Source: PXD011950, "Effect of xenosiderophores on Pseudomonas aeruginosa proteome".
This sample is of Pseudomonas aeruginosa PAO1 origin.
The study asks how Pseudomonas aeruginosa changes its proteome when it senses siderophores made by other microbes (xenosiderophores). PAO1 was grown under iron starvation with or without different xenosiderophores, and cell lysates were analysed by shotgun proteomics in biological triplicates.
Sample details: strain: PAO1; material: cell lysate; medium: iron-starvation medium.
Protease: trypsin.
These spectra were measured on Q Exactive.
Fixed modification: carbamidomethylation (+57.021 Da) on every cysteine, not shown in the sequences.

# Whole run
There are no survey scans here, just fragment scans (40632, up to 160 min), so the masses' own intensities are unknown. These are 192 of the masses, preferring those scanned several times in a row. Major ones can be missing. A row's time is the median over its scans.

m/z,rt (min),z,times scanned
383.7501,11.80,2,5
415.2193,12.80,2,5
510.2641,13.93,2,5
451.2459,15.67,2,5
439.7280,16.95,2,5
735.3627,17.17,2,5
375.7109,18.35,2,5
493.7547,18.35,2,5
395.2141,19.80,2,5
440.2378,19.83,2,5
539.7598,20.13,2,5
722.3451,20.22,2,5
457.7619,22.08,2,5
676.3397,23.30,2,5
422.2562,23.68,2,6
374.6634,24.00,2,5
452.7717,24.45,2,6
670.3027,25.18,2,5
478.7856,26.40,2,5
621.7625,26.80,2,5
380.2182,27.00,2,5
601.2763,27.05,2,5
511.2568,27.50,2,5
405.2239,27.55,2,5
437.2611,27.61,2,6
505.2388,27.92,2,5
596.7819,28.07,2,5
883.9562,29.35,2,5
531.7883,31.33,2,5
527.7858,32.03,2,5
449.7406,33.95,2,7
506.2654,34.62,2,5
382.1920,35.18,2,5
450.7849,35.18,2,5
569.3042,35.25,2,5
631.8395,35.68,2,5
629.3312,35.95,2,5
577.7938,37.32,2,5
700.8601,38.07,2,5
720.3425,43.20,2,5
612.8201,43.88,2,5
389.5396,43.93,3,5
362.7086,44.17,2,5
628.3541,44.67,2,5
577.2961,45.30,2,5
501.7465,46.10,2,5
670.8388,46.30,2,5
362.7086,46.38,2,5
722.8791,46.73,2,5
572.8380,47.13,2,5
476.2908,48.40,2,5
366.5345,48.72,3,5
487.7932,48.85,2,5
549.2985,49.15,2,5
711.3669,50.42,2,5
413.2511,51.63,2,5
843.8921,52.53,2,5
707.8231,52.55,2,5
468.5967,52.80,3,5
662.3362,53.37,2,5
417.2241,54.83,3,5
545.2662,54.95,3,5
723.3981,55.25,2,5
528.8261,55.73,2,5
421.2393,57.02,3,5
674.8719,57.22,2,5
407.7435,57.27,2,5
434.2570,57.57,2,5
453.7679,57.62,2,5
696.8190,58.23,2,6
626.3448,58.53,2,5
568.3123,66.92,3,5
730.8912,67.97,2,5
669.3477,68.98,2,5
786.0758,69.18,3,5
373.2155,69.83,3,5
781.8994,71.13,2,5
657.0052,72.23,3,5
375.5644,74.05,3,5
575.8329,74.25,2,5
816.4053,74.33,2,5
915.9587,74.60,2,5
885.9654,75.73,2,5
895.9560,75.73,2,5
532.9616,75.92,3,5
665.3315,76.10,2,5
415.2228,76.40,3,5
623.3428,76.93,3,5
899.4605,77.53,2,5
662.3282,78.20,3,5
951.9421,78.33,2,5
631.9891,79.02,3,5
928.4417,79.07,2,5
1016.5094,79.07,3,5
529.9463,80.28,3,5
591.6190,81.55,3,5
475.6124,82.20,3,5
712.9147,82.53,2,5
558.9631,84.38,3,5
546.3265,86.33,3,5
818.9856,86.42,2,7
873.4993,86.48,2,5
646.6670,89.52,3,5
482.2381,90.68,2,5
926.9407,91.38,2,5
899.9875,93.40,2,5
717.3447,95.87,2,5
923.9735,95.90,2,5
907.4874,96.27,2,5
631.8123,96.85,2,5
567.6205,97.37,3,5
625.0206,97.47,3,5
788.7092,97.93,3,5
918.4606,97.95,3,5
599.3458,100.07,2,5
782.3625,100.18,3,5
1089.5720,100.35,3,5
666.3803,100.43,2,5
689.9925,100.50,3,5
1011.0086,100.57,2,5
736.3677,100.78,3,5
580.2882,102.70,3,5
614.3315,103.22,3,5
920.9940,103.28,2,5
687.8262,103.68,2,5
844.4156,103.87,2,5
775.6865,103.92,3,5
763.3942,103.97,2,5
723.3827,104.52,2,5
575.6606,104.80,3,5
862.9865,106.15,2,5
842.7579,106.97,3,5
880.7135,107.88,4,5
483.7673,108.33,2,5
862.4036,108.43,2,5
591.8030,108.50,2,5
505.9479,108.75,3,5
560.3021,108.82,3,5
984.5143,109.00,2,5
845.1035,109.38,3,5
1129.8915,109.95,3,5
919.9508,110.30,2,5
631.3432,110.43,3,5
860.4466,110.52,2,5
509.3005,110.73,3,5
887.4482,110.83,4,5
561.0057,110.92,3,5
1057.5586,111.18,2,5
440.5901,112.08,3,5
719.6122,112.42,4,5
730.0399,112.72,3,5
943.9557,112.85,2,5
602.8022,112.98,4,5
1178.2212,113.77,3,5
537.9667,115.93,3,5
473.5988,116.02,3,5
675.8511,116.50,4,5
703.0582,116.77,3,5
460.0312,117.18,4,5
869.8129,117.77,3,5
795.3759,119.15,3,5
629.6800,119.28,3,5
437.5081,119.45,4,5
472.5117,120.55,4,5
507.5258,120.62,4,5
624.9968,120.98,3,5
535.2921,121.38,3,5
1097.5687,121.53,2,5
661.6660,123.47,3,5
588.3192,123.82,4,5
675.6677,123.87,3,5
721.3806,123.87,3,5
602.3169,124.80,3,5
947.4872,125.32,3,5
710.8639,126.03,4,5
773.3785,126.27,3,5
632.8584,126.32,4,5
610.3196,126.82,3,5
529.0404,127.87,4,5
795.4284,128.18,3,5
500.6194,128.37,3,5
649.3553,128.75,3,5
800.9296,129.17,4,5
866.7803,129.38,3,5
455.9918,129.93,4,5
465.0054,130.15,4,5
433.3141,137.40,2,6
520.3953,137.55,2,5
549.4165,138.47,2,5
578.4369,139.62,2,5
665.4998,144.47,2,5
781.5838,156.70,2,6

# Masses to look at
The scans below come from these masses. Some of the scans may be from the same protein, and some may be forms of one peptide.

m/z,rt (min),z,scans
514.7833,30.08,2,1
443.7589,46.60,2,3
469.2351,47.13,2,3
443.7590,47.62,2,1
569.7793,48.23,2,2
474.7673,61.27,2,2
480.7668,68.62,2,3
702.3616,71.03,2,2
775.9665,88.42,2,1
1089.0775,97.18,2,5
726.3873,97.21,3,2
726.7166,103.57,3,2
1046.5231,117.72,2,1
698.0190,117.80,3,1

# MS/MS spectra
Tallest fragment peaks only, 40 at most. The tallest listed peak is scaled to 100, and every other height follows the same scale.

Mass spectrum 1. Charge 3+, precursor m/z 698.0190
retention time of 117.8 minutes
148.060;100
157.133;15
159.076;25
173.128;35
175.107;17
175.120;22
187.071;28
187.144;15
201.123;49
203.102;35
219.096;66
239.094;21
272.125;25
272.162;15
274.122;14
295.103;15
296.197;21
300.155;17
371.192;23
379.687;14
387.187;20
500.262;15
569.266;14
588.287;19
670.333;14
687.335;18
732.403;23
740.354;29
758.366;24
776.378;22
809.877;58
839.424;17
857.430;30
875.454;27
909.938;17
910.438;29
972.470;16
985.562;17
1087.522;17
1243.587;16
Peaks accounted for: 148.060 = y(1) +E | 219.096 = y(2) +A | 203.102 = b(2) +TT | 776.378 = b(8) | 875.454 = b(9) +V | 272.125 = b(3)-18 | 371.192 = b(4)-18 | 687.335 = b(7)-18 | 758.366 = b(8)-18 | 857.430 = b(9)-18 | 972.470 = b(11)-17 | 1243.587 = b(14)-18 | 175.107 = a(2) | 159.076 = AS internal | 173.128 = SL-28 internal | 187.071 = AD internal | 201.123 = SL internal | 272.162 = TAV internal | 300.155 = LAD internal | 387.187 = SLAD internal
Peptide: TTSVNTTAVGGNASLLSLADAE
Estimated probability: 60%
Other contenders: none found
From: Bifunctional protein PutA (putA, Q9I5F6), if the peptide is right

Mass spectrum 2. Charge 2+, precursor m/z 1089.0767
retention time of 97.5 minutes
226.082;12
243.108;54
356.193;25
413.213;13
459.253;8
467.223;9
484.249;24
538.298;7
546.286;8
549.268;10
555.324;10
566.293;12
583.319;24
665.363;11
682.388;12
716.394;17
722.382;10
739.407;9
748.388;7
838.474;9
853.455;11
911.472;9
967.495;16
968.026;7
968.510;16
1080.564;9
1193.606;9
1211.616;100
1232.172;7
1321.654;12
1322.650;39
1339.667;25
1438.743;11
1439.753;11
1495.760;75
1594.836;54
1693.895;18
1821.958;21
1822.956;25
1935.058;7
Peaks accounted for: 459.253 = y(5) | 546.286 = y(6) +S | 716.394 = y(8) +GL | 853.455 = y(9) +H | 967.495 = y(11) +GG | 1211.616 = y(13) +PF | 1339.667 = y(14) +Q | 1438.743 = y(15) +V | 1495.760 = y(16) +G | 748.388 = y(16)^2+ | 1594.836 = y(17) +V | 1693.895 = y(18) +V | 1821.958 = y(20) +GA | 911.472 = y(20)^2+ | 1935.058 = y(21) +I | 968.026 = y(21)^2+ | 243.108 = b(2) +NQ | 356.193 = b(3) +I | 413.213 = b(4) +G | 484.249 = b(5) +A | 583.319 = b(6) +V | 682.388 = b(7) +V | 739.407 = b(8) +G | 838.474 = b(9) +V | 549.268 = y(12)-17^2+ | 1193.606 = y(13)-18 | 1321.654 = y(14)-18 | 1322.650 = y(14)-17 | 226.082 = b(2)-17 | 467.223 = b(5)-17 | 566.293 = b(6)-17 | 665.363 = b(7)-17 | 722.382 = b(8)-17 | 555.324 = a(6) | 1080.564 = prec-17^2+ | 1439.753 = y(15) M+1 | 1822.956 = y(20) M+1
Peptide: NQIGAVVGVQPFGGHGLSGTGPK
Estimated probability: 99%
Other contenders: none found
From: Bifunctional protein PutA (putA, Q9I5F6)

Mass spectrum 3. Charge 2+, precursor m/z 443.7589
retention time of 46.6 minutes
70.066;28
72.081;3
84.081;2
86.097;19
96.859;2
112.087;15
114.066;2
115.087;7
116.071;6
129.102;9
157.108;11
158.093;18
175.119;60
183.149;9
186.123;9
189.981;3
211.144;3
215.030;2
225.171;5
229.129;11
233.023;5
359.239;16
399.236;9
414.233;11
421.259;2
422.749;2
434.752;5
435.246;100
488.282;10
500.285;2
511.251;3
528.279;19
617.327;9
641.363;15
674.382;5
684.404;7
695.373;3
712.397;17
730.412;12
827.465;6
Peaks accounted for: 175.119 = y(1) +R | 359.239 = y(3) +LA | 488.282 = y(4) +E | 617.327 = y(5) +E | 730.412 = y(6) +I | 399.236 = b(3) +RIE | 528.279 = b(4) +E | 641.363 = b(5) +L | 712.397 = b(6) +A | 157.108 = y(1)-18 | 158.093 = y(1)-17 | 229.129 = y(2)-17 | 511.251 = b(4)-17 | 695.373 = b(6)-17 | 500.285 = a(4) | 684.404 = a(6) | 434.752 = prec-18^2+ | 435.246 = prec-17^2+ | 86.097 = imm(L/I) | 112.087 = imm(R-17)
Peptide: RIEELAR
Estimated probability: 50%
Other contenders: RIEEIAR, 50%
From: Bifunctional protein PutA (putA, Q9I5F6)

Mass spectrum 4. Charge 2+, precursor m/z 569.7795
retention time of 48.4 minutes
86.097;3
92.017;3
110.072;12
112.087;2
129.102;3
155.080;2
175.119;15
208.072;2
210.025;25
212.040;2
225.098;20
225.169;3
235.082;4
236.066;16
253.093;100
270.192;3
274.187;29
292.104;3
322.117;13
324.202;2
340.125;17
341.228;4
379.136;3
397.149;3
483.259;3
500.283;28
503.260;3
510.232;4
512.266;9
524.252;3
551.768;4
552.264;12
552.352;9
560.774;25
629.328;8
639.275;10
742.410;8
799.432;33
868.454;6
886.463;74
Peaks accounted for: 175.119 = y(1) +R | 274.187 = y(2) +V | 500.283 = y(4) +PE | 629.328 = y(5) +E | 742.410 = y(6) +L | 799.432 = y(7) +G | 886.463 = y(8) +S | 512.266 = y(9)^2+ +H | 253.093 = b(2) +DH | 340.125 = b(3) +S | 397.149 = b(4) +G | 510.232 = b(5) +L | 639.275 = b(6) +E | 483.259 = y(4)-17 | 868.454 = y(8)-18 | 503.260 = y(9)-18^2+ | 235.082 = b(2)-18 | 322.117 = b(3)-18 | 379.136 = b(4)-18 | 225.098 = a(2) | 560.774 = prec-18^2+ | 86.097 = imm(L/I) | 110.072 = imm(H) | 112.087 = imm(R-17)
Peptide: DHSGLEPEVR
Estimated probability: 99%
Other contenders: none found
From: Nucleotide-binding protein PA4465 (PA4465, Q9HVV3)

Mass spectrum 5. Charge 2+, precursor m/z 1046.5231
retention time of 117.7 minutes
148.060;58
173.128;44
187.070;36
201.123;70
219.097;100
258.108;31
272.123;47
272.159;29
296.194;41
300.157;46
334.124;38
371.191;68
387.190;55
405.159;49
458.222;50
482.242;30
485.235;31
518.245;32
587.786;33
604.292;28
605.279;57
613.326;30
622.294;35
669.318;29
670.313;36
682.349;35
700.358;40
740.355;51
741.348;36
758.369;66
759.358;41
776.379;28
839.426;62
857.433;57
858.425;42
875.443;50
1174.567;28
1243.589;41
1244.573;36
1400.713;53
Peaks accounted for: 148.060 = y(1) +E | 219.097 = y(2) +A | 334.124 = y(3) +D | 405.159 = y(4) +A | 518.245 = y(5) +L | 605.279 = y(6) +S | 604.292 = b(6) | 776.379 = b(8) +TA | 875.443 = b(9) +V | 1174.567 = b(13) | 272.123 = b(3)-18 | 371.191 = b(4)-18 | 485.235 = b(5)-18 | 758.369 = b(8)-18 | 759.358 = b(8)-17 | 857.433 = b(9)-18 | 858.425 = b(9)-17 | 1243.589 = b(14)-18 | 1244.573 = b(14)-17 | 173.128 = SL-28 internal | 187.070 = AD internal | 201.123 = SL internal | 258.108 = ADA internal | 272.159 = TAV internal | 300.157 = LAD internal | 387.190 = SLAD internal
Peptide: TTSVNTTAVGGNASLLSLADAE
Estimated probability: 90%
Other contenders: none found
From: Bifunctional protein PutA (putA, Q9I5F6)

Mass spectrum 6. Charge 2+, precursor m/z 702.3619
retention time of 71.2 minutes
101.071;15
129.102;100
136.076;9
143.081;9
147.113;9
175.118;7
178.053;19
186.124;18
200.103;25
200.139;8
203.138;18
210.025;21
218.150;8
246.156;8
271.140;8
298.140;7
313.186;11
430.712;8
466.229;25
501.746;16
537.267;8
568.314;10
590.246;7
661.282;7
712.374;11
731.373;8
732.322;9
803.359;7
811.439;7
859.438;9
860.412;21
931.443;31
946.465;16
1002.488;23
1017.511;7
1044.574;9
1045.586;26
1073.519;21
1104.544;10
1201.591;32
Peaks accounted for: 203.138 = y(2) +IA | 143.081 = b(2) +AA | 568.314 = b(6) | 731.373 = b(7) +Y | 860.412 = b(8) +E | 430.712 = b(8)^2+ | 931.443 = b(9) +A | 466.229 = b(9)^2+ | 1002.488 = b(10) +A | 501.746 = b(10)^2+ | 1073.519 = b(11) +A | 537.267 = b(11)^2+ | 1201.591 = b(12) +Q | 313.186 = y(3)-18 | 271.140 = AAQ internal | 298.140 = PAE internal | 590.246 = PAEYE internal | 661.282 = PAEYEA internal | 101.071 = imm(Q) | 136.076 = imm(Y)
Peptide: AAKPAEYEAAAQIA
Estimated probability: 99%
Other contenders: none found
From: cytochrome-c oxidase (ccoN2, Q9I3G0)

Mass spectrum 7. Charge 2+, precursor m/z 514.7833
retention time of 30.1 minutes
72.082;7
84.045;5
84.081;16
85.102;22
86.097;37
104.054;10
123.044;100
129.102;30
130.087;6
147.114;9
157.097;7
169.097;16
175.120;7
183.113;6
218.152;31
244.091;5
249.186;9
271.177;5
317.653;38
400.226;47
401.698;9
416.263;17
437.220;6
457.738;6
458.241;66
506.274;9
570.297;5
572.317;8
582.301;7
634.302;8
Peaks accounted for: no assignments
Peptide: unknown

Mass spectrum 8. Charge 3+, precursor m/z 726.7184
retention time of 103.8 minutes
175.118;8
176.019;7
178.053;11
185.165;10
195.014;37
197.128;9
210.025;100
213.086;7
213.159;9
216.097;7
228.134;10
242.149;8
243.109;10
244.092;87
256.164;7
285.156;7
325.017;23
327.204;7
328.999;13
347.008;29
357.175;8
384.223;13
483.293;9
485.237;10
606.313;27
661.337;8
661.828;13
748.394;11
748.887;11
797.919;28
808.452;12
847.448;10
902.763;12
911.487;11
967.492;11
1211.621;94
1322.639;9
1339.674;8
Against scan 2, the neutral mass is about 0.99 Da heavier. Recurring here: scan 2's y(11), y(14), y(16)^2+ and y(20)^2+. Shifted by that mass: that scan's b(5) to 485.237.
Peaks accounted for: 967.492 = y(11) | 606.313 = y(13)^2+ +PF | 1339.674 = y(14) +Q | 748.394 = y(16)^2+ +GV | 797.919 = y(17)^2+ +V | 847.448 = y(18)^2+ +V | 911.487 = y(20)^2+ +GA | 244.092 = b(2) +N(+0.98)Q | 357.175 = b(3) +I | 485.237 = b(5) +GA | 1211.621 = b(12) | 384.223 = y(4)-18 | 1322.639 = y(14)-17 | 661.337 = y(14)-18^2+ | 661.828 = y(14)-17^2+ | 216.097 = a(2) | 228.134 = VQ internal | 242.149 = QI internal | 256.164 = VVG internal | 285.156 = GVQ internal | 327.204 = GAVV internal
Peptide: N(+0.98)QIGAVVGVQPFGGHGLSGTGPK
Estimated probability: 75%
Other contenders: NQ(+0.98)IGAVVGVQPFGGHGLSGTGPK, 15%
From: Bifunctional protein PutA (putA, Q9I5F6)

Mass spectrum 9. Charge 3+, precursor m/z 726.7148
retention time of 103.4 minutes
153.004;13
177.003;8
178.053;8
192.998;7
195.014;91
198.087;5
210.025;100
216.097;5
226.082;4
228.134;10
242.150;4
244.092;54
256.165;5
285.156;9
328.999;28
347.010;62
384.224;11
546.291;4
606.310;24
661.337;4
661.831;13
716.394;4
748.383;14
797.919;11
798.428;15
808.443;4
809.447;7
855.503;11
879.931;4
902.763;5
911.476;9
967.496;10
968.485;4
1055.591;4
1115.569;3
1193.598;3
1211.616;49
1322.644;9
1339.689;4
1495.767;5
Compared with scan 2, this peptide measures about 0.98 Da heavier. The peaks in common include scan 2's y(6), y(8), y(11), y(13), y(14), y(16), y(16)^2+ and y(20)^2+. Shifted by that mass: that scan's b(2) to 244.092.
Peaks accounted for: 546.291 = y(6) | 716.394 = y(8) +GL | 967.496 = y(11) +GGH | 1211.616 = y(13) +PF | 606.310 = y(13)^2+ | 1339.689 = y(14) +Q | 1495.767 = y(16) +GV | 748.383 = y(16)^2+ | 797.919 = y(17)^2+ +V | 911.476 = y(20)^2+ +GAV | 244.092 = b(2) +N(+0.98)Q | 384.224 = y(4)-18 | 1193.598 = y(13)-18 | 1322.644 = y(14)-17 | 661.337 = y(14)-18^2+ | 661.831 = y(14)-17^2+ | 226.082 = b(2)-18 | 216.097 = a(2) | 228.134 = GAV internal | 242.150 = IGA internal | 256.165 = VVG internal | 285.156 = GVQ internal | 798.428 = y(17)^2+ M+1
Peptide: N(+0.98)QIGAVVGVQPFGGHGLSGTGPK
Estimated probability: 65%
Other contenders: NQ(+0.98)IGAVVGVQPFGGHGLSGTGPK, 20%
From: Bifunctional protein PutA (putA, Q9I5F6)

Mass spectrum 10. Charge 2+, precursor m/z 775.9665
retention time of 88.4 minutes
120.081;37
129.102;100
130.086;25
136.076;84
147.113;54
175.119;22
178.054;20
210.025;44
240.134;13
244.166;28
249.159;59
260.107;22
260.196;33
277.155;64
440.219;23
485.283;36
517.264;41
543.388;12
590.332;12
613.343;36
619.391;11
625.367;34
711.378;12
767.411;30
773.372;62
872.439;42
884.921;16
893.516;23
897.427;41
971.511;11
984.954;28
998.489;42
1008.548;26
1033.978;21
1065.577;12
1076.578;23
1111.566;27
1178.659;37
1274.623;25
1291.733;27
Peaks accounted for: no assignments
Peptide: none found

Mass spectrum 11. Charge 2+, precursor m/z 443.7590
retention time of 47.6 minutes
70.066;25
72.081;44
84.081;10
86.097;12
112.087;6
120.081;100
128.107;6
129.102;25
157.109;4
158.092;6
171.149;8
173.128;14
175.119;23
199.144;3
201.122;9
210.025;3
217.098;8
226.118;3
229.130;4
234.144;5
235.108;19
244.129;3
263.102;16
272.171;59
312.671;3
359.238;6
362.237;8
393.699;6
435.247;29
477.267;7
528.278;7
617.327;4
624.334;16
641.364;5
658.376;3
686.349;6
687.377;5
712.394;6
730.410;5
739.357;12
Peaks accounted for: 175.119 = y(1) +R | 359.238 = y(3) +LA | 617.327 = y(5) +EE | 730.410 = y(6) +I | 528.278 = b(4) | 641.364 = b(5) +L | 712.394 = b(6) +A | 157.109 = y(1)-18 | 158.092 = y(1)-17 | 229.130 = y(2)-17 | 624.334 = b(5)-17 | 312.671 = b(5)-17^2+ | 435.247 = prec-17^2+ | 86.097 = imm(L/I) | 112.087 = imm(R-17)
Peptide: RIEELAR
Estimated probability: 50%
Other contenders: RIEEIAR, 50%
From: Bifunctional protein PutA (putA, Q9I5F6)

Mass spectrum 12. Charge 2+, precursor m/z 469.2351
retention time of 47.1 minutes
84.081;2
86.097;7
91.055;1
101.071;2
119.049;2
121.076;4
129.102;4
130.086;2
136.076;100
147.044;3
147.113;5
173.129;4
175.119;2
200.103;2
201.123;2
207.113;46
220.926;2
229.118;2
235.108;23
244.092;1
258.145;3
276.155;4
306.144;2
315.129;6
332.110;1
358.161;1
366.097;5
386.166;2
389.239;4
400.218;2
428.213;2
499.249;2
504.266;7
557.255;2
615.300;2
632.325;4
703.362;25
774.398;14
Peaks accounted for: 147.113 = y(1) +K | 276.155 = y(2) +E | 389.239 = y(3) +L | 504.266 = y(4) +D | 632.325 = y(5) +Q | 703.362 = y(6) +A | 774.398 = y(7) +A | 235.108 = b(2) +YA | 306.144 = b(3) +A | 129.102 = y(1)-18 | 130.086 = y(1)-17 | 258.145 = y(2)-18 | 615.300 = y(5)-17 | 207.113 = a(2) | 200.103 = AQ internal | 201.123 = DL-28 internal | 229.118 = DL internal | 244.092 = QD internal | 315.129 = AQD internal | 358.161 = DLE internal | 386.166 = AAQD internal | 428.213 = AQDL internal | 84.081 = imm(K-17) | 86.097 = imm(L/I) | 101.071 = imm(Q) | 136.076 = imm(Y)
Peptide: YAAQDLEK
Estimated probability: 99%
Other contenders: none found
From: Bifunctional protein PutA (putA, Q9I5F6)

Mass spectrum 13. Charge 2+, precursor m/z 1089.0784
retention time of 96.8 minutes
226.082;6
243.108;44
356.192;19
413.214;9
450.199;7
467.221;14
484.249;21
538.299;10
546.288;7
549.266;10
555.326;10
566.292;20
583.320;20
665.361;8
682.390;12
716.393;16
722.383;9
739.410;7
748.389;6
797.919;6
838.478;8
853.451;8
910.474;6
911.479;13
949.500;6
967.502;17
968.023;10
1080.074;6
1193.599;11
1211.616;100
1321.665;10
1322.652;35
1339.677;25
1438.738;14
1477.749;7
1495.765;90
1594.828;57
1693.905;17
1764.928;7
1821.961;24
The same precursor as scan 2. Shared peaks include that scan's y(15), y(16), y(16)^2+, y(17), y(18), y(20), y(20)^2+ and y(21)^2+.
Peaks accounted for: 546.288 = y(6) | 716.393 = y(8) +GL | 853.451 = y(9) +H | 910.474 = y(10) +G | 967.502 = y(11) +G | 1211.616 = y(13) +PF | 1339.677 = y(14) +Q | 1438.738 = y(15) +V | 1495.765 = y(16) +G | 748.389 = y(16)^2+ | 1594.828 = y(17) +V | 797.919 = y(17)^2+ | 1693.905 = y(18) +V | 1764.928 = y(19) +A | 1821.961 = y(20) +G | 911.479 = y(20)^2+ | 968.023 = y(21)^2+ +I | 243.108 = b(2) +NQ | 356.192 = b(3) +I | 413.214 = b(4) +G | 484.249 = b(5) +A | 583.320 = b(6) +V | 682.390 = b(7) +V | 739.410 = b(8) +G | 838.478 = b(9) +V | 549.266 = y(12)-17^2+ | 1193.599 = y(13)-18 | 1321.665 = y(14)-18 | 1322.652 = y(14)-17 | 1477.749 = y(16)-18 | 226.082 = b(2)-17 | 467.221 = b(5)-17 | 566.292 = b(6)-17 | 665.361 = b(7)-17 | 722.383 = b(8)-17 | 949.500 = b(10)-17 | 555.326 = a(6) | 1080.074 = prec-18^2+
Peptide: NQIGAVVGVQPFGGHGLSGTGPK
Estimated probability: 99%
Other contenders: none found
From: Bifunctional protein PutA (putA, Q9I5F6)

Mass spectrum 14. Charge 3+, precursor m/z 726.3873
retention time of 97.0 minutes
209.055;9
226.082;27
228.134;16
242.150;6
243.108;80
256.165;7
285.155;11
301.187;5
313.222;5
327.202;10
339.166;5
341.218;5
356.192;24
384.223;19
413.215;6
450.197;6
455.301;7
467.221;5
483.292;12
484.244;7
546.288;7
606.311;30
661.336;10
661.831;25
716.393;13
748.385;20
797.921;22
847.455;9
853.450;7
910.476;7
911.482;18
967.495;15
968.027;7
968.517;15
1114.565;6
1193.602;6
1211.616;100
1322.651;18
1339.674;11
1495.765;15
The same neutral mass as scan 2, at another charge. The peaks in common include that scan's y(9), y(11), y(13), y(14), y(16), y(16)^2+, y(20)^2+ and y(21)^2+.
Peaks accounted for: 301.187 = y(3) +GPK | 546.288 = y(6) +SGT | 716.393 = y(8) +GL | 853.450 = y(9) +H | 910.476 = y(10) +G | 967.495 = y(11) +G | 1114.565 = y(12) +F | 1211.616 = y(13) +P | 606.311 = y(13)^2+ | 1339.674 = y(14) +Q | 1495.765 = y(16) +GV | 748.385 = y(16)^2+ | 797.921 = y(17)^2+ +V | 847.455 = y(18)^2+ +V | 911.482 = y(20)^2+ +GA | 968.027 = y(21)^2+ +I | 243.108 = b(2) +NQ | 356.192 = b(3) +I | 413.215 = b(4) +G | 384.223 = y(4)-18 | 1193.602 = y(13)-18 | 1322.651 = y(14)-17 | 661.336 = y(14)-18^2+ | 661.831 = y(14)-17^2+ | 226.082 = b(2)-17 | 339.166 = b(3)-17 | 467.221 = b(5)-17 | 228.134 = VQ internal | 242.150 = QI internal | 256.165 = VVG internal | 285.155 = GVQ internal | 327.202 = GAVV internal | 341.218 = IGAV internal
Peptide: NQIGAVVGVQPFGGHGLSGTGPK
Estimated probability: 99%
Other contenders: none found
From: Bifunctional protein PutA (putA, Q9I5F6)

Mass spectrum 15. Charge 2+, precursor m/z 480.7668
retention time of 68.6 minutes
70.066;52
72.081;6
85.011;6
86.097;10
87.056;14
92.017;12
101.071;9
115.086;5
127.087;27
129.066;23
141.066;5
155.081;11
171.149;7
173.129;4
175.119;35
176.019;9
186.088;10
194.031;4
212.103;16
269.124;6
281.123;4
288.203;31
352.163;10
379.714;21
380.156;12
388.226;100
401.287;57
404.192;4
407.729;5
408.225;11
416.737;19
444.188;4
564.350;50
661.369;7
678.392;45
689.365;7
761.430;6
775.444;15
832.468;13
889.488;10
Peaks accounted for: 175.119 = y(1) +R | 288.203 = y(2) +L | 401.287 = y(3) +L | 564.350 = y(4) +Y | 678.392 = y(5) +N | 775.444 = y(6) +P | 388.226 = y(6)^2+ | 832.468 = y(7) +G | 416.737 = y(7)^2+ | 889.488 = y(8) +G | 129.066 = b(2) +AG | 186.088 = b(3) +G | 661.369 = y(5)-17 | 379.714 = y(6)-17^2+ | 408.225 = y(7)-17^2+ | 380.156 = b(5)-17 | 101.071 = a(2) | 127.087 = GP-28 internal | 155.081 = GP internal | 212.103 = PN internal | 269.124 = GPN internal | 70.066 = imm(P) | 86.097 = imm(L/I) | 87.056 = imm(N)
Peptide: AGGPNYLLR
Estimated probability: 99%
Other contenders: none found
From: Bifunctional protein PutA (putA, Q9I5F6)

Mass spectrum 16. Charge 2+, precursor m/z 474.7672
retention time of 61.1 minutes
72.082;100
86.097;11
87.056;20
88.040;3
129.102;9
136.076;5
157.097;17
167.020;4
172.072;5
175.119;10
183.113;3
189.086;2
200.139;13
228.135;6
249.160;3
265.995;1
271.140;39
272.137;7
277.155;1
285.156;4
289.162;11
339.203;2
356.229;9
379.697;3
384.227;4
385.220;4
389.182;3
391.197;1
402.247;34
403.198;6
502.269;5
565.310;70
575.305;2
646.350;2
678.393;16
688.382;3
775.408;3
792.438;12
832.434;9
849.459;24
Peaks accounted for: 175.119 = y(1) +R | 289.162 = y(2) +N | 402.247 = y(3) +I | 565.310 = y(4) +Y | 678.393 = y(5) +L | 792.438 = y(6) +N | 849.459 = y(7) +G | 157.097 = b(2) +VG | 271.140 = b(3) +N | 384.227 = b(4) +L | 272.137 = y(2)-17 | 385.220 = y(3)-17 | 775.408 = y(6)-17 | 832.434 = y(7)-17 | 129.102 = a(2) | 356.229 = a(4) | 172.072 = GN internal | 200.139 = NL-28 internal | 228.135 = NL internal | 249.160 = LY-28 internal | 277.155 = LY internal | 285.156 = GNL internal | 391.197 = NLY internal | 72.082 = imm(V) | 86.097 = imm(L/I) | 87.056 = imm(N) | 136.076 = imm(Y)
Peptide: VGNLYINR
Estimated probability: 99%
Other contenders: none found
From: Bifunctional protein PutA (putA, Q9I5F6)

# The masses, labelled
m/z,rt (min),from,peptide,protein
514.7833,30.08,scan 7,unknown,-
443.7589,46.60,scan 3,RIEELAR (I or L uncertain),putA
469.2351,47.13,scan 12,YAAQDLEK,putA
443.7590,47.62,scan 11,RIEELAR (I or L uncertain),putA
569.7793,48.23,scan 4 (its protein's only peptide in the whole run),DHSGLEPEVR,PA4465 (rests on one peptide)
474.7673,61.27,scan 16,VGNLYINR,putA
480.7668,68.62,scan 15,AGGPNYLLR,putA
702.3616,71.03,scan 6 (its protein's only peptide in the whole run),AAKPAEYEAAAQIA,ccoN2 (rests on one peptide)
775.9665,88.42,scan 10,unknown,-
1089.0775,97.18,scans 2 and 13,NQIGAVVGVQPFGGHGLSGTGPK,putA
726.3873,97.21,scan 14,NQIGAVVGVQPFGGHGLSGTGPK,putA
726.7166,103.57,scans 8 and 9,N(+0.98)QIGAVVGVQPFGGHGLSGTGPK (site uncertain),putA
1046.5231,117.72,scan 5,TTSVNTTAVGGNASLLSLADAE,putA
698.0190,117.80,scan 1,TTSVNTTAVGGNASLLSLADAE (uncertain),"putA, if the peptide is right"

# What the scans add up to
- Scans 2, 3, 5, 8, 9, 11, 12, 13, 14, 15 and 16: 6 peptides of Bifunctional protein PutA (putA, Q9I5F6). These scans cover residues 954-961, 987-1033 and 1039-1060 of its 1060 residues. Scan 1 may belong here too.